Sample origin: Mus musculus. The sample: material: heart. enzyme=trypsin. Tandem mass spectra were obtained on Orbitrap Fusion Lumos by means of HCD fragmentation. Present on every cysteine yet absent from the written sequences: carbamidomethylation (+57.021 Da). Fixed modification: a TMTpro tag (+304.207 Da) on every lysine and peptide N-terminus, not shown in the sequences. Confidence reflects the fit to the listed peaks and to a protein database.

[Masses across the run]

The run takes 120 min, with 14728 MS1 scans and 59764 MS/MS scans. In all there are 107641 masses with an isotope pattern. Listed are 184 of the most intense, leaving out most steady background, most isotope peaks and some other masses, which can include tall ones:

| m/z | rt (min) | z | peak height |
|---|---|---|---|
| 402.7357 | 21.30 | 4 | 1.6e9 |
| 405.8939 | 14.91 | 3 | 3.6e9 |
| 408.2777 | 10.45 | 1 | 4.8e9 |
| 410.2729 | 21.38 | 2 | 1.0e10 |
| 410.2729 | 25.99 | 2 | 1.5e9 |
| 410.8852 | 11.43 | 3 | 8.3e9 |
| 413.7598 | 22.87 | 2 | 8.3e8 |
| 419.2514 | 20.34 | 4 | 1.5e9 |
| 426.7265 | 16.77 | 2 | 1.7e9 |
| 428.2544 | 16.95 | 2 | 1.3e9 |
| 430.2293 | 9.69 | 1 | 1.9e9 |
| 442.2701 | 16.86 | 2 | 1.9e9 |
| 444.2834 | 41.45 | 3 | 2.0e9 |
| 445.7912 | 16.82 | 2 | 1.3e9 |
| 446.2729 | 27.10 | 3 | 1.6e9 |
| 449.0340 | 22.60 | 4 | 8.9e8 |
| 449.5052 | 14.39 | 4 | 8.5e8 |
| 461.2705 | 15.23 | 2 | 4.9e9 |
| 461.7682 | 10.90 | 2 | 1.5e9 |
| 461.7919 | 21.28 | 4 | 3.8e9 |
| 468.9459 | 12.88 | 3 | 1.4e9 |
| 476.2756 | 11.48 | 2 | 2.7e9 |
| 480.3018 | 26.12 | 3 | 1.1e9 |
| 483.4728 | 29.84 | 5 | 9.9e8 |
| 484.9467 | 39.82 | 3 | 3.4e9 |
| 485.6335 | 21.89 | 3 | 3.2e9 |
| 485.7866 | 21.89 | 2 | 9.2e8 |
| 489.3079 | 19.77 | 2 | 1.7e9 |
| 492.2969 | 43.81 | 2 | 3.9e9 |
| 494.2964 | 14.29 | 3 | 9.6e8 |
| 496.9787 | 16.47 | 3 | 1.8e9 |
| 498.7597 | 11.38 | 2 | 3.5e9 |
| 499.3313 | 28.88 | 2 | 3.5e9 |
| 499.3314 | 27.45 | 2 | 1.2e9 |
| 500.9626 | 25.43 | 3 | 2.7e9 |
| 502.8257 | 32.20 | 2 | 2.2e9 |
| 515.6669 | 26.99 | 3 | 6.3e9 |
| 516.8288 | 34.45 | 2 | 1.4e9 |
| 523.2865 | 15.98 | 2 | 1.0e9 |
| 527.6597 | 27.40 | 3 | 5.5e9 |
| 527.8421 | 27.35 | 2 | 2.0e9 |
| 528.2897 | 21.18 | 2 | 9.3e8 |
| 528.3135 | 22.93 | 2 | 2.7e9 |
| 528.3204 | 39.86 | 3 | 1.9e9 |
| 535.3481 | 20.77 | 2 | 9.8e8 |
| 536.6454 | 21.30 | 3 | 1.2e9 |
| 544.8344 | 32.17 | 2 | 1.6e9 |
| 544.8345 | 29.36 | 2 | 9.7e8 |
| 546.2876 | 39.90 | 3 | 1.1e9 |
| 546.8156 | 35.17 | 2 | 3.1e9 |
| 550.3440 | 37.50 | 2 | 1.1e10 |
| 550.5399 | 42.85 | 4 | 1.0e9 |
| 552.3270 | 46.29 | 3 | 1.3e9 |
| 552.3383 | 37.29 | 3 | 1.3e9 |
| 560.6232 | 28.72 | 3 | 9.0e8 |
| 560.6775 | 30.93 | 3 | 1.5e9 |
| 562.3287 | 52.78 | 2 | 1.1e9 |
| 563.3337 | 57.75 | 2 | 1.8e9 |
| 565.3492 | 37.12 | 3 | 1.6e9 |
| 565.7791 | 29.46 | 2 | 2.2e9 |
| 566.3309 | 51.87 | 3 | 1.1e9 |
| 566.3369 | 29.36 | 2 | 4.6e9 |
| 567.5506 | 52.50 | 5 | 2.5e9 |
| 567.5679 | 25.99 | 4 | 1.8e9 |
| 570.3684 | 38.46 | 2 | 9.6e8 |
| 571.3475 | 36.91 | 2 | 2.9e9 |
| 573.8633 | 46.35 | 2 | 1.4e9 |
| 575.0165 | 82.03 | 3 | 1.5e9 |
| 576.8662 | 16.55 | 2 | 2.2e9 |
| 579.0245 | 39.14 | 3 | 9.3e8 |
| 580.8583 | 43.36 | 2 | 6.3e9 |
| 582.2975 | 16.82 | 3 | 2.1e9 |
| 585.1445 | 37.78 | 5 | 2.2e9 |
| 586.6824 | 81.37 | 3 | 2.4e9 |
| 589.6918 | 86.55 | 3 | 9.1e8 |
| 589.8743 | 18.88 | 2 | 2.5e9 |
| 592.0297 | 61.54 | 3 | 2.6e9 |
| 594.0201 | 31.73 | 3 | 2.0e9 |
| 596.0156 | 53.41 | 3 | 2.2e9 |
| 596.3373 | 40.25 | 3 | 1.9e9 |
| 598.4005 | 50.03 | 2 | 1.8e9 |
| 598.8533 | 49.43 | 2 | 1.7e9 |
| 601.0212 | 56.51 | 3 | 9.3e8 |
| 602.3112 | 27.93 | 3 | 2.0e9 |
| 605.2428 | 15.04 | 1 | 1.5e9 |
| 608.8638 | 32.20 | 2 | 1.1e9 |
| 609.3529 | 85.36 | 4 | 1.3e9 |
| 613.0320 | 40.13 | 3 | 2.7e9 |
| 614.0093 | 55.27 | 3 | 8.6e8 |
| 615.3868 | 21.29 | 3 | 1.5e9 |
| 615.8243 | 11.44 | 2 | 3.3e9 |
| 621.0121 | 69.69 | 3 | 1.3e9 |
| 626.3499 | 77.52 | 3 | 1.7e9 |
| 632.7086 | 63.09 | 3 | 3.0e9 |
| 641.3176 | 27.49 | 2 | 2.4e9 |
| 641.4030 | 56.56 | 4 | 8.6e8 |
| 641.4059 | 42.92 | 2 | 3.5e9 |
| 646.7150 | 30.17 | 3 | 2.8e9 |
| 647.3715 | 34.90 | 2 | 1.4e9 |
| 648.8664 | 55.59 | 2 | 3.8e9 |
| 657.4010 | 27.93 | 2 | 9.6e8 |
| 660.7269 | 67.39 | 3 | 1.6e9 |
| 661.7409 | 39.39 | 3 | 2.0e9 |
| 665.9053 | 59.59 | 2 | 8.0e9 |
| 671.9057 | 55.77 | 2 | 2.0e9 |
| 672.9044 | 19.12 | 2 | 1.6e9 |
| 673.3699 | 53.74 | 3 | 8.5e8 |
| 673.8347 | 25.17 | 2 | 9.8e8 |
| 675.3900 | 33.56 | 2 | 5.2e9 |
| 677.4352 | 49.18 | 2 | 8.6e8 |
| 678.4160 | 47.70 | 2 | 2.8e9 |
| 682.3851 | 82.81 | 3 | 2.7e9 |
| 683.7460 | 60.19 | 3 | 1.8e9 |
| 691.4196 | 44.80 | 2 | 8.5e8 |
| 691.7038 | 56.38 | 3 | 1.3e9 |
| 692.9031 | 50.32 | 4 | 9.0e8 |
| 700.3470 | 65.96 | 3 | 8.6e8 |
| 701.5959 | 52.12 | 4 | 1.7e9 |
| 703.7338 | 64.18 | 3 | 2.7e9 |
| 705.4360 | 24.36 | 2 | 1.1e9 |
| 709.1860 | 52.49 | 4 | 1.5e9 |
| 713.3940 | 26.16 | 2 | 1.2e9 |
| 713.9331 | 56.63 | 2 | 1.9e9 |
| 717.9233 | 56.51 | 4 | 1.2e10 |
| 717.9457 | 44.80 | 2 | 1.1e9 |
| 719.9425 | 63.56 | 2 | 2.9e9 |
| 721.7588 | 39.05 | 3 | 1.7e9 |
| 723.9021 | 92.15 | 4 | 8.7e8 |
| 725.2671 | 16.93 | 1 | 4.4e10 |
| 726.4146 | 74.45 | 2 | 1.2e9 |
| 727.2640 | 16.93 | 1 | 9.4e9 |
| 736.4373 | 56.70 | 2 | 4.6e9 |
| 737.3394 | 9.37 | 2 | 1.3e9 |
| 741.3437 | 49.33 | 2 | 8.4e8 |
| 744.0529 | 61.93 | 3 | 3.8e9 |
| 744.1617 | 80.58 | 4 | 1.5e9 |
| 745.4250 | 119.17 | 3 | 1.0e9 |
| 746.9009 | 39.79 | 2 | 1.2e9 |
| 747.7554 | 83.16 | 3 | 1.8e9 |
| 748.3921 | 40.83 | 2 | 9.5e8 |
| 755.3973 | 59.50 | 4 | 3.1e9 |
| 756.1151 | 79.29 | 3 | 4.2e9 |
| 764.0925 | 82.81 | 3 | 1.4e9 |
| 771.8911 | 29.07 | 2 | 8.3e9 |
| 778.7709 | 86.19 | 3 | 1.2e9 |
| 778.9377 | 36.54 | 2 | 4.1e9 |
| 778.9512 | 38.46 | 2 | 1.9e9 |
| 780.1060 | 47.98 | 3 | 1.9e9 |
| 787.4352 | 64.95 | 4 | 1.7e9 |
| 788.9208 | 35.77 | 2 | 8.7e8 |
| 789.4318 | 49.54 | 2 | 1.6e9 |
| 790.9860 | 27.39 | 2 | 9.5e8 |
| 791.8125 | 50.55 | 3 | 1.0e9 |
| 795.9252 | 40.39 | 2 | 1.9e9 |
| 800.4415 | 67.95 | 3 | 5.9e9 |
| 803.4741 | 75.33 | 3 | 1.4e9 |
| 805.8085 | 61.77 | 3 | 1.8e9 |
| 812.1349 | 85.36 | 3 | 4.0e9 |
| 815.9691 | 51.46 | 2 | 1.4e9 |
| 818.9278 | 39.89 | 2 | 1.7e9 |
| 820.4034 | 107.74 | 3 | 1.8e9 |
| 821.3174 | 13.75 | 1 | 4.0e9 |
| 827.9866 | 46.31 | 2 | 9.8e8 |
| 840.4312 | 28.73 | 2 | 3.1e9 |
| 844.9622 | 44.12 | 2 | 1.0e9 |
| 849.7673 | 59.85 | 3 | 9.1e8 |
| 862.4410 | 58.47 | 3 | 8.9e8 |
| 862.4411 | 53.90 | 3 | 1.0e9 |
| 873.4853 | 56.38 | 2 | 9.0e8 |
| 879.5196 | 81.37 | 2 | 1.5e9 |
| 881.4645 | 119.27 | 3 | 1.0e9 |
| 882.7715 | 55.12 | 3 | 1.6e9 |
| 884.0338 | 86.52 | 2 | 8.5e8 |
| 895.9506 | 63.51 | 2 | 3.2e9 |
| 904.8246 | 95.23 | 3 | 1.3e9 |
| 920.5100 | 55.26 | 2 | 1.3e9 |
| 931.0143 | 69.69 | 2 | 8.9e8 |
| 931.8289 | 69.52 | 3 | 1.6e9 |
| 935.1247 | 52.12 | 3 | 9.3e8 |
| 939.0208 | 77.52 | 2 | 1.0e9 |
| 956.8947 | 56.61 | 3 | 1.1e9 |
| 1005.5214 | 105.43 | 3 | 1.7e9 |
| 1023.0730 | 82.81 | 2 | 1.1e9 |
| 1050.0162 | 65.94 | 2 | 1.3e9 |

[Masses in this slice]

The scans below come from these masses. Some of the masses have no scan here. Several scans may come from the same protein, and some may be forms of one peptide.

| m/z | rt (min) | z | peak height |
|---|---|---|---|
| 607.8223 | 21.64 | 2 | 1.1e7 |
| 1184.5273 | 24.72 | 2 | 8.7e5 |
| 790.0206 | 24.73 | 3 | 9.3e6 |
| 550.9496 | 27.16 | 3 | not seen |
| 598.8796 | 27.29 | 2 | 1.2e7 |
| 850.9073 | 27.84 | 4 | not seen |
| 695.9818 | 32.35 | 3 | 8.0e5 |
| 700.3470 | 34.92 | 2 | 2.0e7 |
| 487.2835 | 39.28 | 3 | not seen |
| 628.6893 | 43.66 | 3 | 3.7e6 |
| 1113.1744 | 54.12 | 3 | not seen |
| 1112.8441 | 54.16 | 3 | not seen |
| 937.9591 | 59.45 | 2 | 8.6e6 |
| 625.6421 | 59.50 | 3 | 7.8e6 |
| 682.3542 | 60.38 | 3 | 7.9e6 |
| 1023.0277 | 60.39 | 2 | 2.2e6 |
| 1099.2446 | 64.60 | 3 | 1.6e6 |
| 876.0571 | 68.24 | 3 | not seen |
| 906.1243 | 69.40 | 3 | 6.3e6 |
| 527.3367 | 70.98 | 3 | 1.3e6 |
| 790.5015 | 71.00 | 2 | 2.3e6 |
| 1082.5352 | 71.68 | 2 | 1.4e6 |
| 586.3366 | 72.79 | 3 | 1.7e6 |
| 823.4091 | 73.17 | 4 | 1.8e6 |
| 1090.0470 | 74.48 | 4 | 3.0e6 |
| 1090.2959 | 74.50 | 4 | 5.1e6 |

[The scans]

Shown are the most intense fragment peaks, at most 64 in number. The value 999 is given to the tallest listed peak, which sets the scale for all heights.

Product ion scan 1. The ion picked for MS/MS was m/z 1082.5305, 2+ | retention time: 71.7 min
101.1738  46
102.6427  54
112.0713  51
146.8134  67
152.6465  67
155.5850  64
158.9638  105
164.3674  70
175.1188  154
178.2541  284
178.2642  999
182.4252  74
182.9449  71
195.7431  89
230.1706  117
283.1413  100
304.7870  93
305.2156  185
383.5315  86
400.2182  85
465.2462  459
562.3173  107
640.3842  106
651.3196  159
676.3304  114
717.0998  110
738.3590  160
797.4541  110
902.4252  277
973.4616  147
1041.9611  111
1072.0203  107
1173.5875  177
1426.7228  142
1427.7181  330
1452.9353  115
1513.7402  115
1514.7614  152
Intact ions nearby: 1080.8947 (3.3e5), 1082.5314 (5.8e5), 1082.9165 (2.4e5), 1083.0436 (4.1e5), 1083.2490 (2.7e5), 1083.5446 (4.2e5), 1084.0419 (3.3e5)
Best hit: CWSPGVTVAPEMCPIR, 90%
Annotation:
- 175.1188: y1
- 305.2156: cleaved tag
- 465.2462: b1
- 651.3196: b2
- 676.3304: y5
- 738.3590: b3
- 902.4252: y7
- 973.4616: y8
- 1173.5875: y10
- 1426.7228: y13
- 1513.7402: y14

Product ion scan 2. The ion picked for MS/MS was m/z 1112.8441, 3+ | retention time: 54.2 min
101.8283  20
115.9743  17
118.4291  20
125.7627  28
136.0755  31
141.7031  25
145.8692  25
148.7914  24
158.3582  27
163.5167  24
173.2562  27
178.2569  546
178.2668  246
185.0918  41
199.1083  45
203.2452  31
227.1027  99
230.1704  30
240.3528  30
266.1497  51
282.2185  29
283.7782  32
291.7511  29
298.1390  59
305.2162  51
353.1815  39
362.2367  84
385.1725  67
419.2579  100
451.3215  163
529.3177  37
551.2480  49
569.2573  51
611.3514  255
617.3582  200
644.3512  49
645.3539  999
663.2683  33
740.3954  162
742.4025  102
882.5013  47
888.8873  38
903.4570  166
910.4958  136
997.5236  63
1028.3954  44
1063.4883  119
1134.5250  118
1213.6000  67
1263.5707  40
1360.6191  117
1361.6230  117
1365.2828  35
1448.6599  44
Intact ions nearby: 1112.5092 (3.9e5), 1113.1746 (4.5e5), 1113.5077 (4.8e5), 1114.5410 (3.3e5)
Best hit: GGPEPPASSEMDDNSLSPEACYECK with an M+1 precursor, 90%; alternatively GGPEPPASSEMDDN[Deamidated]SLSPEACYECK, 5%
Annotation for the first candidate:
- 136.0755: Y immonium
- 185.0918: SP internal
- 199.1083: PE-CO internal
- 227.1027: PE internal
- 266.1497: PPA internal
- 298.1390: PEA internal
- 305.2162: cleaved tag
- 353.1815: PPAS internal
- 362.2367: b1
- 385.1725: SPEA internal
- 419.2579: b2
- 451.3215: y1
- 569.2573: PPASSE internal
- 611.3514: y2
- 617.3582: a4
- 645.3539: b4
- 740.3954: y3
- 742.4025: b5
- 882.5013: a7
- 903.4570: y4
- 910.4958: b7
- 997.5236: b8
- 1063.4883: y5
- 1134.5250: y6
- 1213.6000: b10
- 1263.5707: y7
- 1360.6191: y8
- 1361.6230: y8 13C

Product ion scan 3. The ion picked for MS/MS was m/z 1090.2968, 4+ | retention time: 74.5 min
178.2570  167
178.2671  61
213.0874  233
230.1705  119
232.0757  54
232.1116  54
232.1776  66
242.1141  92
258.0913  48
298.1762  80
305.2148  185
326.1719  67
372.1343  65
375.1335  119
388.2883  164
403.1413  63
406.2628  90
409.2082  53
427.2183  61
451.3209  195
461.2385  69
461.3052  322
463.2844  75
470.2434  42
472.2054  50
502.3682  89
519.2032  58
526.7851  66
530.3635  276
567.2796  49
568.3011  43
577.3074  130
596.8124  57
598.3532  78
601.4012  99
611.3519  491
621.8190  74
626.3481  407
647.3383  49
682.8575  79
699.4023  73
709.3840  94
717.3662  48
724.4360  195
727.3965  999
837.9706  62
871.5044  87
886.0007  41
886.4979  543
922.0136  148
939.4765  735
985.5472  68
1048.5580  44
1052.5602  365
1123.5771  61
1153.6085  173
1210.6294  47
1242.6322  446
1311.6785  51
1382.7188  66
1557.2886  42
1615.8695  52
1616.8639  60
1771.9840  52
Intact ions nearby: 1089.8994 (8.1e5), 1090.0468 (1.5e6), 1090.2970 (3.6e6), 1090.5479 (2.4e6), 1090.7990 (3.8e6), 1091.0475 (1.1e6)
Best hit: TGYTPDITGTACVDLNECNQAPKPCNFICK with an M+1 precursor, 65%; alternatively TGYTPDITGTACVDLNECN[Deamidated]QAPKPCNFICK, 25%; alternatively TGYTPDITGTACVDLNECNQ[Deamidated]APKPCNFICK, 5%
Annotation for the first candidate:
- 213.0874: PD internal
- 232.0757: AC internal
- 258.0913: PC internal
- 305.2148: cleaved tag
- 326.1719: PDI internal
- 372.1343: PCN internal
- 375.1335: CVD internal
- 403.1413: CNQ internal
- 406.2628: b1
- 427.2183: TPDI internal
- 451.3209: y1
- 463.2844: b2
- 472.2054: DLNE internal
- 502.3682: PK-CO internal
- 519.2032: PCNF internal
- 530.3635: PK internal
- 598.3532: a3
- 601.4012: APK internal
- 611.3519: y2
- 621.8190: y7^2
- 626.3481: b3
- 699.4023: a4
- 709.3840: b4-H2O
- 724.4360: y3
- 727.3965: b4
- 837.9706: y8^2
- 871.5044: y4
- 886.4979: y9^2
- 922.0136: y10^2
- 939.4765: b6
- 985.5472: y5
- 1048.5580: PKPCNF internal
- 1052.5602: b7
- 1153.6085: b8
- 1210.6294: b9
- 1242.6322: y7
- 1311.6785: b10
- 1382.7188: b11
- 1771.9840: y9

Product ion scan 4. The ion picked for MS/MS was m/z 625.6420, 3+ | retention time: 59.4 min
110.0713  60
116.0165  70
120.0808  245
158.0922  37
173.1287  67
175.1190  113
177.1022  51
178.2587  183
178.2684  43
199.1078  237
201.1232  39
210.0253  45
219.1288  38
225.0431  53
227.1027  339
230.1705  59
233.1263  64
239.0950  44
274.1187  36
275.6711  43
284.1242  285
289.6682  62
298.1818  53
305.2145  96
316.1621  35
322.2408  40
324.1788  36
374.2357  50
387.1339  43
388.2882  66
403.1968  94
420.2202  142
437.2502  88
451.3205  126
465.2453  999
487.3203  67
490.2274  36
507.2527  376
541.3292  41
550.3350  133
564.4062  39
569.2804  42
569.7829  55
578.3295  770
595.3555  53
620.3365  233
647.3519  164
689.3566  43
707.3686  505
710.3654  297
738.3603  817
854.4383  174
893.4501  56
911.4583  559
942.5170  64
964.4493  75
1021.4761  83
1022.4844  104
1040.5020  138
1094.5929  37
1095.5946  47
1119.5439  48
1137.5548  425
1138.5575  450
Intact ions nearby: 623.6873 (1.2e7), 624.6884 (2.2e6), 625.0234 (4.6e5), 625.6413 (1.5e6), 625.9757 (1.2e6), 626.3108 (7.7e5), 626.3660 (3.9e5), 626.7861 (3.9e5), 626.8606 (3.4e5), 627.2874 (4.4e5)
Best hit: CLCPEGFSLSSTGR, 99%
Annotation:
- 120.0808: F immonium
- 158.0922: y1-NH3
- 173.1287: SL-CO internal
- 175.1190: y1
- 199.1078: PE-CO internal
- 201.1232: SL internal
- 227.1027: PE internal
- 284.1242: PEG internal
- 305.2145: cleaved tag
- 316.1621: y3-NH3
- 387.1339: CPE internal
- 403.1968: y4-NH3
- 420.2202: y4
- 437.2502: a1
- 465.2453: b1
- 490.2274: y5-NH3
- 507.2527: y5
- 550.3350: a2
- 569.2804: y11^2
- 569.7829: y11^2 13C
- 578.3295: b2
- 620.3365: y6
- 689.3566: y7-H2O
- 707.3686: y7
- 710.3654: a3
- 738.3603: b3
- 854.4383: y8
- 893.4501: y9-H2O
- 911.4583: y9
- 964.4493: b5
- 1021.4761: b6
- 1022.4844: y10-H2O
- 1040.5020: y10
- 1119.5439: y11-H2O
- 1137.5548: y11
- 1138.5575: y11 13C

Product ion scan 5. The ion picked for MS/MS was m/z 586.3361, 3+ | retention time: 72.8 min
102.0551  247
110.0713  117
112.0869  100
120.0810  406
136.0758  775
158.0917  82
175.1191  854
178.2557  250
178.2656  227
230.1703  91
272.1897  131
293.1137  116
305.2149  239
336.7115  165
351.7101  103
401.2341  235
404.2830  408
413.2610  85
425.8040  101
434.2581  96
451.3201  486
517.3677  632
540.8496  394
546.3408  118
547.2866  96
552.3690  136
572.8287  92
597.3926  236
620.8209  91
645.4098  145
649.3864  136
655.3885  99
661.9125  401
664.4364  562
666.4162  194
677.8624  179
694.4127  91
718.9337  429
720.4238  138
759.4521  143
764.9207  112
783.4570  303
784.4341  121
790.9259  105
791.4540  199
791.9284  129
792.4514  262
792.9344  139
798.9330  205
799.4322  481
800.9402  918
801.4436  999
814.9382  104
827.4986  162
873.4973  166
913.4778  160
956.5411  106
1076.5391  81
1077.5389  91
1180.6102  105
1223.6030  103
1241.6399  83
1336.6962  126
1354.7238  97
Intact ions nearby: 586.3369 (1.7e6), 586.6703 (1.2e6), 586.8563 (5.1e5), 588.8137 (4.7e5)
Best hit: VLFYEEELVRR, 99%
Annotation:
- 102.0551: E immonium
- 112.0869: R-NH3 immonium
- 120.0810: F immonium
- 136.0758: Y immonium
- 158.0917: y1-NH3
- 175.1191: y1
- 272.1897: y4^2
- 293.1137: YE internal
- 305.2149: cleaved tag
- 336.7115: y5^2
- 401.2341: y6^2
- 404.2830: b1
- 413.2610: y3-NH3
- 517.3677: b2
- 547.2866: y8^2
- 620.8209: y9^2
- 655.3885: y5-NH3
- 664.4364: b3
- 784.4341: y6-NH3
- 827.4986: b4
- 913.4778: y7-NH3
- 956.5411: b5
- 1076.5391: y8-NH3
- 1077.5389: y8-NH3 13C
- 1223.6030: y9-NH3
- 1336.6962: y10-NH3

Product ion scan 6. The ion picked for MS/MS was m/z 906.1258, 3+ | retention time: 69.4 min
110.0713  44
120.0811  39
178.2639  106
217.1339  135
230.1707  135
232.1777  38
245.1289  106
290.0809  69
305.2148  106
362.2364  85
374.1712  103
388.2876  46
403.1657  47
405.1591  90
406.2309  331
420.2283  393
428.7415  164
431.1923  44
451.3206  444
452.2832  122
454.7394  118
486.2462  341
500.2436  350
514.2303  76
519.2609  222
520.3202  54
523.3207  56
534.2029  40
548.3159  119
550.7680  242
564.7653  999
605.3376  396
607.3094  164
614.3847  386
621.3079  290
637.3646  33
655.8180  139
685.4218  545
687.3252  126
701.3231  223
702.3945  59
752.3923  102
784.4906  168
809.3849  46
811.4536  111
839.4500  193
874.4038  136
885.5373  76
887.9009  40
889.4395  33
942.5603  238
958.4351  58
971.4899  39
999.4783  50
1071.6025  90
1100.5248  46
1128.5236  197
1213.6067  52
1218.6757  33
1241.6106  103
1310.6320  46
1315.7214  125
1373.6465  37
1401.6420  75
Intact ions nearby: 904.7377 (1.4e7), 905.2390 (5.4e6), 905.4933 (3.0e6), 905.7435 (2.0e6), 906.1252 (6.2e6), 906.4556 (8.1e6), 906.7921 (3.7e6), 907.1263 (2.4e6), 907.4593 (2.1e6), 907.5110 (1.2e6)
Best hit: GWGPHCEICPFEGTVAYK, 99%
Annotation:
- 110.0713: H immonium
- 120.0811: F immonium
- 217.1339: PF-CO internal
- 245.1289: PF internal
- 290.0809: CE internal
- 305.2148: cleaved tag
- 362.2364: b1
- 374.1712: PFE internal
- 403.1657: CEI internal
- 405.1591: CPF internal
- 420.2283: b5^2
- 431.1923: PFEG internal
- 451.3206: y1
- 500.2436: b6^2
- 520.3202: a2
- 534.2029: CPFE internal
- 548.3159: b2
- 564.7653: b7^2
- 605.3376: b3
- 614.3847: y2
- 621.3079: b8^2
- 685.4218: y3
- 701.3231: b9^2
- 702.3945: b4
- 784.4906: y4
- 811.4536: a5
- 839.4500: b5
- 885.5373: y5
- 887.9009: b12^2
- 942.5603: y6
- 971.4899: a6
- 999.4783: b6
- 1071.6025: y7
- 1100.5248: a7
- 1128.5236: b7
- 1213.6067: a8
- 1218.6757: y8
- 1241.6106: b8
- 1315.7214: y9
- 1373.6465: a9
- 1401.6420: b9

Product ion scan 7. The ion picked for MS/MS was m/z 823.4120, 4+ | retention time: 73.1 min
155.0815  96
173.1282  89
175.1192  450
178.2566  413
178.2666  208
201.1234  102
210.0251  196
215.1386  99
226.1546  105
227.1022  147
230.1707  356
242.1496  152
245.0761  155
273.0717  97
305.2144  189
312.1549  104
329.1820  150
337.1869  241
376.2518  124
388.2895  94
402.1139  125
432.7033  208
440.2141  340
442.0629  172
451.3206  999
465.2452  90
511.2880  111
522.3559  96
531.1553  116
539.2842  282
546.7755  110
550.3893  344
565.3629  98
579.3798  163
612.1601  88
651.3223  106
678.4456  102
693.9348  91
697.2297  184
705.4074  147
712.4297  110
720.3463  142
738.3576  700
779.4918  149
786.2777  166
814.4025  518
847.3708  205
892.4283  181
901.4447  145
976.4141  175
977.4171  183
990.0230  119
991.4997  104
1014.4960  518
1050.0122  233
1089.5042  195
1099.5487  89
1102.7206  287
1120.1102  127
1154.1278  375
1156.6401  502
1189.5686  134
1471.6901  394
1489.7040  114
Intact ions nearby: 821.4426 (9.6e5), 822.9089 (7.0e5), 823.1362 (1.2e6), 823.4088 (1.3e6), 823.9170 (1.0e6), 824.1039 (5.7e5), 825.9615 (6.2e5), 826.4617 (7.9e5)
Best hit: CWSPGVTVAPEMCPIRSTEDFNK with an M+1 precursor, 99%
Annotation:
- 305.2144: cleaved tag
- 451.3206: y1
- 465.2452: b1
- 565.3629: y2
- 651.3223: b2
- 712.4297: y3
- 720.3463: b3-H2O
- 738.3576: b3
- 892.4283: b5
- 901.4447: y12^2
- 991.4997: b6
- 1014.4960: y14^2
- 1050.0122: y15^2
- 1099.5487: y16^2

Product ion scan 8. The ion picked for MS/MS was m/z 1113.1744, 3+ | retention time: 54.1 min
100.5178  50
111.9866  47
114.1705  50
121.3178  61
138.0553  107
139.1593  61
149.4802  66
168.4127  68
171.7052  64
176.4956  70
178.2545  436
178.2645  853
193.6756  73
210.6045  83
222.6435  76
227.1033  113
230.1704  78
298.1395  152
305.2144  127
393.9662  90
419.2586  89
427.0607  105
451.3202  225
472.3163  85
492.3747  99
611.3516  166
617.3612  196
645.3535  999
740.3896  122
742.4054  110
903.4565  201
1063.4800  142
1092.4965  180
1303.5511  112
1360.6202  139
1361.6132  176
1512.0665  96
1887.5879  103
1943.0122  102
Best hit: GGPEPPASSEMDDNSLSPEACYECK with an M+2 precursor, 85%; alternatively GGPEPPASSEMDDN[Deamidated]SLSPEACYECK with an M+1 precursor, 5%
Annotation for the first candidate:
- 298.1395: PEA internal
- 305.2144: cleaved tag
- 419.2586: b2
- 451.3202: y1
- 611.3516: y2
- 617.3612: a4
- 645.3535: b4
- 740.3896: y3
- 742.4054: b5
- 903.4565: y4
- 1063.4800: y5
- 1360.6202: y8
- 1361.6132: y8 13C

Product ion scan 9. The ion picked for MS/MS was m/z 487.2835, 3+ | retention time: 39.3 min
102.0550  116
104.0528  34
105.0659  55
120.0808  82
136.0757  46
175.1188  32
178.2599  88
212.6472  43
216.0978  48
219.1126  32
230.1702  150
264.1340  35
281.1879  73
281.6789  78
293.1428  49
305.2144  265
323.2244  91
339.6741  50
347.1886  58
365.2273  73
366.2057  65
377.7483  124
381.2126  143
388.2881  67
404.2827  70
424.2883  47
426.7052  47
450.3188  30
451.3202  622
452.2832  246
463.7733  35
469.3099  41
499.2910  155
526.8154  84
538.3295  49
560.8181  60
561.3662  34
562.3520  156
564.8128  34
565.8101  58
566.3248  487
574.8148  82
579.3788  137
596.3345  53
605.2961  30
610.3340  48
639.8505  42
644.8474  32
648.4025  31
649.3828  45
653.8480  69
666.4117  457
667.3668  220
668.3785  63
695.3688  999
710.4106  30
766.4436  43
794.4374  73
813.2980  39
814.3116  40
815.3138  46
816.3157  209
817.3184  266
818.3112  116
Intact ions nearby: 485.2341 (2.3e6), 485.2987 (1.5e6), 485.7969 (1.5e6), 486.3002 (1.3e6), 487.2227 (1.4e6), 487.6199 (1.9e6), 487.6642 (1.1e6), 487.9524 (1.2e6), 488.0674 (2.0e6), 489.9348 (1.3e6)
Best hit: FNEVSQK, 99%
Annotation:
- 102.0550: E immonium
- 120.0808: F immonium
- 216.0978: SQ internal
- 281.6789: y2-NH3^2
- 305.2144: cleaved tag
- 424.2883: a1
- 451.3202: y1
- 452.2832: b1
- 538.3295: a2
- 561.3662: y2-H2O
- 562.3520: y2-NH3
- 566.3248: b2
- 579.3788: y2
- 648.4025: y3-H2O
- 649.3828: y3-NH3
- 666.4117: y3
- 695.3688: b3
- 766.4436: a4
- 794.4374: b4

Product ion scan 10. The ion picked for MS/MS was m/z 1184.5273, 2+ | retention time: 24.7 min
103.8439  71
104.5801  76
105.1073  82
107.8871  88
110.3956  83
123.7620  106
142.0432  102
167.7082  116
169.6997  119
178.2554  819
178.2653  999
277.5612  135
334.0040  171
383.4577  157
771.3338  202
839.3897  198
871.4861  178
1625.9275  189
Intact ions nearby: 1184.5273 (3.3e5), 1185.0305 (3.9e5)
Best hit: TGCTDINECEIGAHNCGR, 60%
Annotation:
- 771.3338: y7
- 839.3897: b5

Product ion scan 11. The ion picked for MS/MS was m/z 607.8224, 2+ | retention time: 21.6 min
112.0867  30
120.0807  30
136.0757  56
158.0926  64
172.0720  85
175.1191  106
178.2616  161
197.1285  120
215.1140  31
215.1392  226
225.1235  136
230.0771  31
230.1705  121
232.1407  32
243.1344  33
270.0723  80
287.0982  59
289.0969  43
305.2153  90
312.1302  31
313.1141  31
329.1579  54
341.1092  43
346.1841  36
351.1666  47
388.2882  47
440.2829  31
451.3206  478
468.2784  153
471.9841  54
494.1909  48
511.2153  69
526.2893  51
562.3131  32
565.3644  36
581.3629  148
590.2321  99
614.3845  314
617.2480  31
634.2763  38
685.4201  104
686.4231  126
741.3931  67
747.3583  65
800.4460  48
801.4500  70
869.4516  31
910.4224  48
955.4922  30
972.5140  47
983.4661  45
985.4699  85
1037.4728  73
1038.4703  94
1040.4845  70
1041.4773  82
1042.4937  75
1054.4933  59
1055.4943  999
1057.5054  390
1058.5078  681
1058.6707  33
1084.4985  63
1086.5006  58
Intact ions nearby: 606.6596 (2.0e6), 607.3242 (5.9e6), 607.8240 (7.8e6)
Best hit: YLCQNGR, 90%
Annotation:
- 112.0867: R-NH3 immonium
- 136.0757: Y immonium
- 158.0926: y1-NH3
- 175.1191: y1
- 215.1140: y2-NH3
- 232.1407: y2
- 305.2153: cleaved tag
- 329.1579: y3-NH3
- 346.1841: y3
- 440.2829: a1
- 468.2784: b1
- 581.3629: b2
- 617.2480: y5-NH3
- 634.2763: y5
- 741.3931: b3
- 747.3583: y6
- 869.4516: b4

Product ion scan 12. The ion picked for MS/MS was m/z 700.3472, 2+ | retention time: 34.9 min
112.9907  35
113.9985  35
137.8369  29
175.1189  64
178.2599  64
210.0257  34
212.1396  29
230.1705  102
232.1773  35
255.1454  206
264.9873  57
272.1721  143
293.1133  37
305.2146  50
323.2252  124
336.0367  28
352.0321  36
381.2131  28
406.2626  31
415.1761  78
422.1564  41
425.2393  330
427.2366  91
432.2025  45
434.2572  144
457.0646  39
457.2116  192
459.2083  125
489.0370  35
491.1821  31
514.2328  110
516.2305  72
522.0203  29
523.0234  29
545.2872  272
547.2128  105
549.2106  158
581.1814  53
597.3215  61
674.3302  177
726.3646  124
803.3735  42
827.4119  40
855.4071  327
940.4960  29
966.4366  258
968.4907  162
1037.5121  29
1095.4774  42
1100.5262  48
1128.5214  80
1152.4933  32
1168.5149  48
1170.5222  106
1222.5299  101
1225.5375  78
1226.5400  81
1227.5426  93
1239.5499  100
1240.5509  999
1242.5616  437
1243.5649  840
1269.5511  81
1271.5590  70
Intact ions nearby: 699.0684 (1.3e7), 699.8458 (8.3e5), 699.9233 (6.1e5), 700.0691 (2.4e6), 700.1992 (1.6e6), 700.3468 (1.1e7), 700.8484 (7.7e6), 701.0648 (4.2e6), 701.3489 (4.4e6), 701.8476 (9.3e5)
Best hit: EYEELCPR, 99%
Annotation:
- 175.1189: y1
- 255.1454: y2-NH3
- 272.1721: y2
- 305.2146: cleaved tag
- 406.2626: a1
- 415.1761: y3-NH3
- 422.1564: YEE internal
- 432.2025: y3
- 434.2572: b1
- 545.2872: y4
- 597.3215: b2
- 674.3302: y5
- 726.3646: b3
- 803.3735: y6
- 827.4119: a4
- 855.4071: b4
- 940.4960: a5
- 966.4366: y7
- 968.4907: b5
- 1100.5262: a6
- 1128.5214: b6

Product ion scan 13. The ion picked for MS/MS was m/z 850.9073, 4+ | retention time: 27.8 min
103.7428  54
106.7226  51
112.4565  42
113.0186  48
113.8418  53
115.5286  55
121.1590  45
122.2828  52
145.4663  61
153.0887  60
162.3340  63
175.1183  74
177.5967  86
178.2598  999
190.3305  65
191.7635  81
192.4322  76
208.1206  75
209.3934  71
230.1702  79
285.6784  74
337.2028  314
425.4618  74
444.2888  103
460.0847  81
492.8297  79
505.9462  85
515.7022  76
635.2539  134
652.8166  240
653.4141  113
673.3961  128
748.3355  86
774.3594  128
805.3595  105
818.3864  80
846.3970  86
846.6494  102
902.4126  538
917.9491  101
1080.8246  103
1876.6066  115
Best hit: RPDGEGCIDENECQTKPGICENGR with an M+1 precursor, 90%
Annotation:
- 175.1183: y1
- 337.2028: b3^2
- 635.2539: y5
- 652.8166: b9^2
- 673.3961: b3
- 748.3355: y6
- 774.3594: b11^2
- 805.3595: y7
- 846.3970: parent-NH3^4
- 846.6494: parent-NH3^4 13C
- 902.4126: y8
- 917.9491: y13-H2O^2

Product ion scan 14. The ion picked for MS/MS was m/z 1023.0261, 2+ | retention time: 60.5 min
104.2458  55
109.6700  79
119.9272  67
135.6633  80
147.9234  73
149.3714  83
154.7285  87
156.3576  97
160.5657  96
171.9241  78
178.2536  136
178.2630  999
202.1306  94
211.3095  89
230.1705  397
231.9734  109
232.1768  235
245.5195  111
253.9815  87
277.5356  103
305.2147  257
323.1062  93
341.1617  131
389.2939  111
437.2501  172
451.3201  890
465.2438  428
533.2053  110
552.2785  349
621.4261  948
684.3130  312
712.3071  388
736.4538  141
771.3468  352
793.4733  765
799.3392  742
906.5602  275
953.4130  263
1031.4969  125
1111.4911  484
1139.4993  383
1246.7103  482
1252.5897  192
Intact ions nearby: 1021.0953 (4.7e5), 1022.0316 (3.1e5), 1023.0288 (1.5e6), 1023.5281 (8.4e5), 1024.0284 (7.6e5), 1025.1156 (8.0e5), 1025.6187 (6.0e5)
Best hit: CSCSPGWIGDGIK, 99%
Annotation:
- 305.2147: cleaved tag
- 341.1617: PGW internal
- 437.2501: a1
- 451.3201: y1
- 465.2438: b1
- 552.2785: b2
- 621.4261: y3
- 684.3130: a3
- 712.3071: b3
- 736.4538: y4
- 771.3468: a4
- 793.4733: y5
- 799.3392: b4
- 906.5602: y6
- 953.4130: b6
- 1139.4993: b7
- 1246.7103: y9
- 1252.5897: b8

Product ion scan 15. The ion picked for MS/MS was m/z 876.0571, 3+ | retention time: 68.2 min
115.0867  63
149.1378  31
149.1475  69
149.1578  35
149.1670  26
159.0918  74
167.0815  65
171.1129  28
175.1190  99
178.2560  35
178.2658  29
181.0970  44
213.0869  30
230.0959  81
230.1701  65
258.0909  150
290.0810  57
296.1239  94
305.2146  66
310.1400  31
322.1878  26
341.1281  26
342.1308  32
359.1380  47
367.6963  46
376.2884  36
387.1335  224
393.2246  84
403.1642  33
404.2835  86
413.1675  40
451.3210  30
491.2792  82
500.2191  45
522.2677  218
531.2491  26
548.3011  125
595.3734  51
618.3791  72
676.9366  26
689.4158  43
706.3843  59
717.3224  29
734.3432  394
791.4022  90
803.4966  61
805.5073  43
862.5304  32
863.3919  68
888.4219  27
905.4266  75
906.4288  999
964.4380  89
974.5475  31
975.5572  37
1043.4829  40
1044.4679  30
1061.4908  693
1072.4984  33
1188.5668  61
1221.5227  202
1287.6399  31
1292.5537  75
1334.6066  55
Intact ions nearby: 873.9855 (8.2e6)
Best hit: GEGWGDPCELCPTEPDEAFR, 99%
Annotation:
- 159.0918: W immonium
- 175.1190: y1
- 213.0869: DP internal
- 230.0959: PC-CO internal
- 258.0909: PC internal
- 290.0810: CE internal
- 305.2146: cleaved tag
- 322.1878: y2
- 342.1308: EPD internal
- 359.1380: WGD internal
- 387.1335: PCE internal
- 393.2246: y3
- 403.1642: CEL internal
- 413.1675: PDEA internal
- 491.2792: b2
- 500.2191: PCEL internal
- 522.2677: y4
- 531.2491: y9^2
- 548.3011: b3
- 717.3224: y6-NH3
- 734.3432: y6
- 791.4022: b5
- 863.3919: y7
- 888.4219: b6-H2O
- 906.4288: b6
- 964.4380: y8
- 1043.4829: y9-H2O
- 1044.4679: y9-NH3
- 1061.4908: y9
- 1221.5227: y10
- 1292.5537: b9
- 1334.6066: y11

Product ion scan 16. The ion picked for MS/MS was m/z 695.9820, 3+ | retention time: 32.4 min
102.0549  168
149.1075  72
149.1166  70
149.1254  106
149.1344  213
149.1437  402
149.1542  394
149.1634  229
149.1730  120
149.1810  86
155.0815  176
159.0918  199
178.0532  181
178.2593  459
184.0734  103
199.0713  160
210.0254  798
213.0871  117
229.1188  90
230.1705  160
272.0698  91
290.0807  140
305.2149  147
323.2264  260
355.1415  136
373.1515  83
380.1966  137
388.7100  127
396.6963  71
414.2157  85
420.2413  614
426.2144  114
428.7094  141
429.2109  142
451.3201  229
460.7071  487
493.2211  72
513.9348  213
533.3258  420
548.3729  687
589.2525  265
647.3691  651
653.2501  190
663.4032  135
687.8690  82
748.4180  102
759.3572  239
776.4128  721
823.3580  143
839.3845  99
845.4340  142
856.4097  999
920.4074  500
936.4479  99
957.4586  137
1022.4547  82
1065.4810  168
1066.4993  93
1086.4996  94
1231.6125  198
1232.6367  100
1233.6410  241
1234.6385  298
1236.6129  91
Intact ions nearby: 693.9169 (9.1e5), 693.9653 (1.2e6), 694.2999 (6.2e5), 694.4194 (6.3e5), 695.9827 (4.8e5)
Best hit: DINECETPGICM[Oxidation]NGR, 99%
Annotation:
- 102.0549: E immonium
- 305.2149: cleaved tag
- 420.2413: b1
- 428.7094: y8-CH4SO^2
- 429.2109: y8-CH4SO^2 13C
- 460.7071: y8^2
- 493.2211: y4
- 533.3258: b2
- 589.2525: y5-CH4SO
- 647.3691: b3
- 653.2501: y5
- 748.4180: a4
- 759.3572: y7-CH4SO
- 776.4128: b4
- 823.3580: y7
- 856.4097: y8-CH4SO
- 920.4074: y8
- 936.4479: b5
- 957.4586: y9-CH4SO
- 1065.4810: b6
- 1086.4996: y10-CH4SO

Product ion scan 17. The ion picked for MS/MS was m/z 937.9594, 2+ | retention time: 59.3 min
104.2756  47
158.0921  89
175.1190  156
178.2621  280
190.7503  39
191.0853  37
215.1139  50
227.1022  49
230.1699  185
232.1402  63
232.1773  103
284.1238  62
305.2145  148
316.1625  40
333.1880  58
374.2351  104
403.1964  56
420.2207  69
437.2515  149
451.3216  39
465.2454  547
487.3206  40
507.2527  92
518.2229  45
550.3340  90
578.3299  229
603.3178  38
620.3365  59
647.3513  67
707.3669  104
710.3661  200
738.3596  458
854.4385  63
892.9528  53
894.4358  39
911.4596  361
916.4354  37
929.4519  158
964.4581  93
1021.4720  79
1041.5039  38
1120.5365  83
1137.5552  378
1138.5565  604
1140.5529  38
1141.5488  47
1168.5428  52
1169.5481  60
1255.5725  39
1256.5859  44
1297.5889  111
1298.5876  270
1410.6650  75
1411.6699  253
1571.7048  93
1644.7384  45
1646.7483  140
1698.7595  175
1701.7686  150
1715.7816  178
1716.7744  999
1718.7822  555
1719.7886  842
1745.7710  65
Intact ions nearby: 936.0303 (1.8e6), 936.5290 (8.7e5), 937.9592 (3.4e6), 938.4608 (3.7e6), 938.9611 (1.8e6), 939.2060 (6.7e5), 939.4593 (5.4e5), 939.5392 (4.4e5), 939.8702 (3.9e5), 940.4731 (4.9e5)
The same neutral mass as scan 4, in a different charge state and at about the same time. The peaks in common include that scan's y1, y4, y5, y6, y7, y8, y9 and y11.
Best hit: CLCPEGFSLSSTGR, 99%
Annotation:
- 158.0921: y1-NH3
- 175.1190: y1
- 215.1139: y2-NH3
- 227.1022: PE internal
- 232.1402: y2
- 284.1238: PEG internal
- 305.2145: cleaved tag
- 316.1625: y3-NH3
- 333.1880: y3
- 403.1964: y4-NH3
- 420.2207: y4
- 437.2515: a1
- 465.2454: b1
- 507.2527: y5
- 518.2229: PEGFS internal
- 550.3340: a2
- 578.3299: b2
- 620.3365: y6
- 707.3669: y7
- 710.3661: a3
- 738.3596: b3
- 854.4385: y8
- 894.4358: y9-NH3
- 911.4596: y9
- 929.4519: parent-NH3^2
- 964.4581: b5
- 1021.4720: b6
- 1120.5365: y11-NH3
- 1137.5552: y11
- 1140.5529: a7
- 1141.5488: a7 13C
- 1168.5428: b7
- 1169.5481: b7 13C
- 1255.5725: b8
- 1256.5859: b8 13C
- 1297.5889: y12
- 1410.6650: y13

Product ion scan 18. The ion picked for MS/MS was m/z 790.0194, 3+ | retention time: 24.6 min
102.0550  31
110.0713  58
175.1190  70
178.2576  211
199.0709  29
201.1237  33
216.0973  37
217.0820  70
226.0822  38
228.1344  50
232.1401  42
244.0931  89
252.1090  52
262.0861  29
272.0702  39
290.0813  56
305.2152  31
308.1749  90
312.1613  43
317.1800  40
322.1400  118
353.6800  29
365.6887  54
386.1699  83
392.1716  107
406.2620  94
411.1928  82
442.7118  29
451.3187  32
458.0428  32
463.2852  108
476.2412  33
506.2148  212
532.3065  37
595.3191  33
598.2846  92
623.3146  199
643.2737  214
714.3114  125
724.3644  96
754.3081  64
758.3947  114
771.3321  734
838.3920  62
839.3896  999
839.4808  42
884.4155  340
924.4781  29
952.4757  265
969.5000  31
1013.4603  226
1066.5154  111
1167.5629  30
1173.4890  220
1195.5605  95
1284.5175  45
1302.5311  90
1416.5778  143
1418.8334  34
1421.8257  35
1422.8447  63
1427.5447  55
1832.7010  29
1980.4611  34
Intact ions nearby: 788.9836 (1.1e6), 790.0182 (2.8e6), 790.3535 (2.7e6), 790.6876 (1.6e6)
Best hit: TGCTDINECEIGAHNCGR, 99%
Annotation:
- 102.0550: E immonium
- 110.0713: H immonium
- 175.1190: y1
- 199.0709: TD-H2O internal
- 216.0973: NE-CO internal
- 217.0820: TD internal
- 226.0822: NE-H2O internal
- 228.1344: IN internal
- 232.1401: y2
- 244.0931: NE internal
- 252.1090: HN internal
- 262.0861: CT internal
- 272.0702: EC-H2O internal
- 290.0813: EC internal
- 305.2152: cleaved tag
- 322.1400: y5^2
- 386.1699: y7^2
- 392.1716: y3
- 406.2620: b1
- 442.7118: y8^2
- 463.2852: b2
- 506.2148: y4
- 595.3191: a3
- 623.3146: b3
- 643.2737: y5
- 714.3114: y6
- 724.3644: b4
- 754.3081: y7-NH3
- 771.3321: y7
- 839.3896: b5
- 884.4155: y8
- 924.4781: a6
- 952.4757: b6
- 1013.4603: y9
- 1066.5154: b7
- 1167.5629: a8
- 1173.4890: y10
- 1195.5605: b8
- 1284.5175: y11-H2O
- 1302.5311: y11
- 1416.5778: y12

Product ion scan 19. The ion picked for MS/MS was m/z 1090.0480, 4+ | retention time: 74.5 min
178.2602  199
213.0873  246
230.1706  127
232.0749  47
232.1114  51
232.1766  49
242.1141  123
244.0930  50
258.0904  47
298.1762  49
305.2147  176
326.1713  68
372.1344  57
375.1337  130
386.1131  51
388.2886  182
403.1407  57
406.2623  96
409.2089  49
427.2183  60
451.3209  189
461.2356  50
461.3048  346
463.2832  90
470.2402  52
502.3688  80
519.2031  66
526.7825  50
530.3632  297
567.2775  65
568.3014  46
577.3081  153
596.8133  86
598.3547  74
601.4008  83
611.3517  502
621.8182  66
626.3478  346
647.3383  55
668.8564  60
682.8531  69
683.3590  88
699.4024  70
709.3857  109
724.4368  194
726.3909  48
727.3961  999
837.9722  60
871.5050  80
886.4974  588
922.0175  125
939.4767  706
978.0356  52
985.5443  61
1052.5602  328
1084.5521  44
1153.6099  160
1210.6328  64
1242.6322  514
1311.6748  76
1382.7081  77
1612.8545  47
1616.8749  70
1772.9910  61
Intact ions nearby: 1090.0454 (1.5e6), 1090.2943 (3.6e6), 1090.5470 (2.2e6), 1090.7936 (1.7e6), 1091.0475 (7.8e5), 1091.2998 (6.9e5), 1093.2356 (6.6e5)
Best hit: TGYTPDITGTACVDLNECNQAPKPCNFICK, 99%
Annotation:
- 213.0873: PD internal
- 232.0749: AC internal
- 244.0930: NE internal
- 258.0904: PC internal
- 305.2147: cleaved tag
- 326.1713: PDI internal
- 372.1344: PCN internal
- 375.1337: CVD internal
- 403.1407: CNQ internal
- 406.2623: b1
- 427.2183: TPDI internal
- 451.3209: y1
- 463.2832: b2
- 502.3688: PK-CO internal
- 519.2031: PCNF internal
- 530.3632: PK internal
- 598.3547: a3
- 601.4008: APK internal
- 611.3517: y2
- 621.8182: y7^2
- 626.3478: b3
- 699.4024: a4
- 709.3857: b4-H2O
- 724.4368: y3
- 727.3961: b4
- 837.9722: y8^2
- 871.5050: y4
- 886.4974: y9^2
- 922.0175: y10^2
- 939.4767: b6
- 985.5443: y5
- 1052.5602: b7
- 1153.6099: b8
- 1210.6328: b9
- 1242.6322: y7
- 1311.6748: b10
- 1382.7081: b11

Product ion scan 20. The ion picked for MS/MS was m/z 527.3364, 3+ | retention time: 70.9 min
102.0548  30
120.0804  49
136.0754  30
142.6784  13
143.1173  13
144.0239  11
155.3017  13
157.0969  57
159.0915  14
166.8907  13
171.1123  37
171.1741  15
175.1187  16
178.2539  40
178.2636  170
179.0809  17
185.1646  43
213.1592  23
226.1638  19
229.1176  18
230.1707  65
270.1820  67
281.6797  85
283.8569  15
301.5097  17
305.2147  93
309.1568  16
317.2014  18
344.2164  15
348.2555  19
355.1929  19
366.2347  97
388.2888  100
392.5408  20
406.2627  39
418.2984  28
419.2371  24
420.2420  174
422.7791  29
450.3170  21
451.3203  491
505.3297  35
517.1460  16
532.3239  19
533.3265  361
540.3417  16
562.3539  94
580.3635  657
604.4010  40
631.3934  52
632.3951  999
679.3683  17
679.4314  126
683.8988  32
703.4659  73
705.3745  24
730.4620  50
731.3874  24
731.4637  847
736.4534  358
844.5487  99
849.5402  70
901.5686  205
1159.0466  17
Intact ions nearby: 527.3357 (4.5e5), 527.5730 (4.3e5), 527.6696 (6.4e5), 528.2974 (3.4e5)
Best hit: DIVVLGVEK, 99%
Annotation:
- 102.0548: E immonium
- 143.1173: LG-CO internal
- 157.0969: GV internal
- 171.1123: LG internal
- 185.1646: IV-CO internal
- 213.1592: IV internal
- 226.1638: y1^2
- 229.1176: VE internal
- 270.1820: VLG internal
- 281.6797: y2-H2O^2
- 305.2147: cleaved tag
- 420.2420: b1
- 451.3203: y1
- 505.3297: a2
- 533.3265: b2
- 562.3539: y2-H2O
- 580.3635: y2
- 604.4010: a3
- 632.3951: b3
- 679.4314: y3
- 703.4659: a4
- 731.4637: b4
- 736.4534: y4
- 844.5487: b5
- 849.5402: y5
- 901.5686: b6

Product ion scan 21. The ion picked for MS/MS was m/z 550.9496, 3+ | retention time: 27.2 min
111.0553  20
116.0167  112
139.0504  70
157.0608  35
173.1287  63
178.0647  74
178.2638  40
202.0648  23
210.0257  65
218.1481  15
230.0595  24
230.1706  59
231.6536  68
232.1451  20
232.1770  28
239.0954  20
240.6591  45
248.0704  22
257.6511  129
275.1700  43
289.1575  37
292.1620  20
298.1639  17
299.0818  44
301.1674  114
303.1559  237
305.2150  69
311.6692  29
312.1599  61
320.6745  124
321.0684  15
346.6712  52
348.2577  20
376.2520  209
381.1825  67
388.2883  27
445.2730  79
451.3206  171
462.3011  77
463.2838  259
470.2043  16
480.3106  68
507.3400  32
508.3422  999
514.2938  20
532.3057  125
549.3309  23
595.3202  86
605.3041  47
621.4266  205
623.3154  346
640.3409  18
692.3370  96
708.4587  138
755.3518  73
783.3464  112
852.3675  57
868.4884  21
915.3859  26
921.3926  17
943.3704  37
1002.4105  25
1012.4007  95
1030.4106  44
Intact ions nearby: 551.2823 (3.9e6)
Best hit: ASCCCSLGK, 99%
Annotation:
- 230.0595: SC-H2O internal
- 248.0704: SC internal
- 305.2150: cleaved tag
- 321.0684: CC internal
- 348.2577: a1
- 376.2520: b1
- 445.2730: b2-H2O
- 451.3206: y1
- 463.2838: b2
- 508.3422: y2
- 595.3202: a3
- 605.3041: b3-H2O
- 621.4266: y3
- 623.3154: b3
- 708.4587: y4
- 755.3518: a4
- 783.3464: b4
- 868.4884: y5
- 915.3859: a5
- 943.3704: b5
- 1002.4105: a6
- 1012.4007: b6-H2O
- 1030.4106: b6

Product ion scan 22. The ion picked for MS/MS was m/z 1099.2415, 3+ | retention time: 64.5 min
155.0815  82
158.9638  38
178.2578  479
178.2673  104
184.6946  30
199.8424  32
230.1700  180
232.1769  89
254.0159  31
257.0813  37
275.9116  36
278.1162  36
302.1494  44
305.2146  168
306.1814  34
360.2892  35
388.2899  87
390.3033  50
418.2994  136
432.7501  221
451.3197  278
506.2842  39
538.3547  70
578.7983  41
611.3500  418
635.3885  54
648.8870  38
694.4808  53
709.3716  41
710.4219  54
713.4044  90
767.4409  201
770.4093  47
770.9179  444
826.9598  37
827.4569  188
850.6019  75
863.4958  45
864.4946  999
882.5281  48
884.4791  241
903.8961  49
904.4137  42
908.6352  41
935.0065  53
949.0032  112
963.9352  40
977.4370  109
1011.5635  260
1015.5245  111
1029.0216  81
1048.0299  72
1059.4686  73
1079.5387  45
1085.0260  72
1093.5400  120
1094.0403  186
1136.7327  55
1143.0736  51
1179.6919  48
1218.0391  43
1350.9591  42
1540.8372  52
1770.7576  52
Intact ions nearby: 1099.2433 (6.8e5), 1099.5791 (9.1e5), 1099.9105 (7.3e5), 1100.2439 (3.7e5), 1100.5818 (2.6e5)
Best hit: IKGTQCEDINECEVFPGVCK, 99%
Annotation:
- 155.0815: PG internal
- 302.1494: FPG internal
- 305.2146: cleaved tag
- 306.1814: y2^2
- 390.3033: a1
- 418.2994: b1
- 432.7501: y5^2
- 451.3197: y1
- 506.2842: y6^2
- 611.3500: y2
- 648.8870: b6^2
- 710.4219: y3
- 713.4044: b7^2
- 767.4409: y4
- 770.9179: b8^2
- 827.4569: b9^2
- 850.6019: b2
- 864.4946: y5
- 884.4791: b10^2
- 949.0032: b11^2
- 1011.5635: y6
- 1029.0216: b12^2
- 1085.0260: b13-NH3^2
- 1093.5400: b13^2
- 1094.0403: b13^2 13C
- 1136.7327: b5
- 1143.0736: b14^2
- 1540.8372: b8

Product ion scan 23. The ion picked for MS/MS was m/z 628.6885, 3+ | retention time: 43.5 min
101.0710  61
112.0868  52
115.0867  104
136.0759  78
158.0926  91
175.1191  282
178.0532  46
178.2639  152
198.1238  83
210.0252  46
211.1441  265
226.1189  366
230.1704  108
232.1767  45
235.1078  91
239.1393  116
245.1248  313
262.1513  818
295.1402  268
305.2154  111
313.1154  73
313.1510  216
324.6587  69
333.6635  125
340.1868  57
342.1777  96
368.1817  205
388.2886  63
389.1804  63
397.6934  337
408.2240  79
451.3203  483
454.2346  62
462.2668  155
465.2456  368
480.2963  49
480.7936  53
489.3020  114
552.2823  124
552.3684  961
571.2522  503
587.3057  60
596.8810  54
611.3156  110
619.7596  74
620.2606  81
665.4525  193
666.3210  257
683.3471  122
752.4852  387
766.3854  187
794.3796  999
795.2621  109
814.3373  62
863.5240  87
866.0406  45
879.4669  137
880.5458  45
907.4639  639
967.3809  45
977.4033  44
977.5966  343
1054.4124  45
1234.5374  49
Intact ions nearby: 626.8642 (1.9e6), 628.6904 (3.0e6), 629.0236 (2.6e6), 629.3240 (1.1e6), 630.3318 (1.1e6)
Best hit: CSNQLPQSITK, 99%
Annotation:
- 101.0710: Q immonium
- 198.1238: PQ-CO internal
- 211.1441: LP internal
- 226.1189: PQ internal
- 295.1402: PQS-H2O internal
- 305.2154: cleaved tag
- 313.1510: PQS internal
- 451.3203: y1
- 465.2456: b1
- 480.2963: y6-H2O^2
- 480.7936: y6-NH3^2
- 489.3020: y6^2
- 552.2823: b2
- 552.3684: y2
- 665.4525: y3
- 666.3210: b3
- 752.4852: y4
- 766.3854: a4
- 794.3796: b4
- 863.5240: y5-NH3
- 879.4669: a5
- 880.5458: y5
- 907.4639: b5
- 977.5966: y6

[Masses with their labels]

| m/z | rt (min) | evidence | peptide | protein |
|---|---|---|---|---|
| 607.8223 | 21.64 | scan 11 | YLCQNGR | Fbn1 |
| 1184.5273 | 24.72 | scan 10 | TGCTDINECEIGAHNCGR (uncertain) | Fbn1, if the peptide is right |
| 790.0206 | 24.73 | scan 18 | TGCTDINECEIGAHNCGR | Fbn1 |
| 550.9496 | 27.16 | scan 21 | ASCCCSLGK | Fbn1 |
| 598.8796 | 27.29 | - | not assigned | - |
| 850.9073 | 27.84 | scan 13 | RPDGEGCIDENECQTKPGICENGR with an M+1 precursor | Fbn1 |
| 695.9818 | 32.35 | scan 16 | DINECETPGICM[Oxidation]NGR | Fbn1 |
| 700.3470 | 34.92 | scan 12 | EYEELCPR | Fbn1 |
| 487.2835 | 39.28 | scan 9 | FNEVSQK | Fbn1 |
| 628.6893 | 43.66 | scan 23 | CSNQLPQSITK | Fbn1 |
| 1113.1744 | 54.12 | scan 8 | GGPEPPASSEMDDNSLSPEACYECK with an M+2 precursor | Fbn1 |
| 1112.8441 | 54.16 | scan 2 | GGPEPPASSEMDDNSLSPEACYECK with an M+1 precursor | Fbn1 |
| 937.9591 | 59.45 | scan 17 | CLCPEGFSLSSTGR | Fbn1 |
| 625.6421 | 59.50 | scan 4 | CLCPEGFSLSSTGR | Fbn1 |
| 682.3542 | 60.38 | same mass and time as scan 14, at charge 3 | CSCSPGWIGDGIK | Fbn1 |
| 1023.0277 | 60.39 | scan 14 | CSCSPGWIGDGIK | Fbn1 |
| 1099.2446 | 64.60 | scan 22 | IKGTQCEDINECEVFPGVCK | Fbn1 |
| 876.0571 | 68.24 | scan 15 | GEGWGDPCELCPTEPDEAFR | Fbn1 |
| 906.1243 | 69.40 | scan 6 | GWGPHCEICPFEGTVAYK | Fbn1 |
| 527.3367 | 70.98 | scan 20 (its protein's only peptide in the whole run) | DIVVLGVEK | Psma7 (rests on one peptide) |
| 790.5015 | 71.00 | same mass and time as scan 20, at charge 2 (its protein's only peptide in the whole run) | DIVVLGVEK | Psma7 (rests on one peptide) |
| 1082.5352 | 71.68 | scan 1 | CWSPGVTVAPEMCPIR | Fbn1 |
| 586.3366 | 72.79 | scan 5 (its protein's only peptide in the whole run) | VLFYEEELVRR | Cdc42bpb (rests on one peptide) |
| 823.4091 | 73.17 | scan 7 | CWSPGVTVAPEMCPIRSTEDFNK with an M+1 precursor | Fbn1 |
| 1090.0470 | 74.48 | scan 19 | TGYTPDITGTACVDLNECNQAPKPCNFICK | Fbn1 |
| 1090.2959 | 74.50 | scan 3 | TGYTPDITGTACVDLNECNQAPKPCNFICK with an M+1 precursor (uncertain) | Fbn1 |

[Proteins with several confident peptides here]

- Scans 1, 2, 3, 4, 6, 7, 8, 9, 11, 12, 13, 14, 15, 16, 17, 18, 19, 21, 22 and 23: 17 peptides of Fibrillin-1 (Fbn1, Q61554). These scans cover residues 279-285, 345-355, 365-387, 460-466, 615-629, 905-924, 1005-1012, 1320-1337, 1350-1362, 1562-1570, 2040-2053, 2091-2110, 2285-2308, 2372-2389, 2433-2462 and 2697-2721 of its 2873 residues. Scan 10 may belong here too.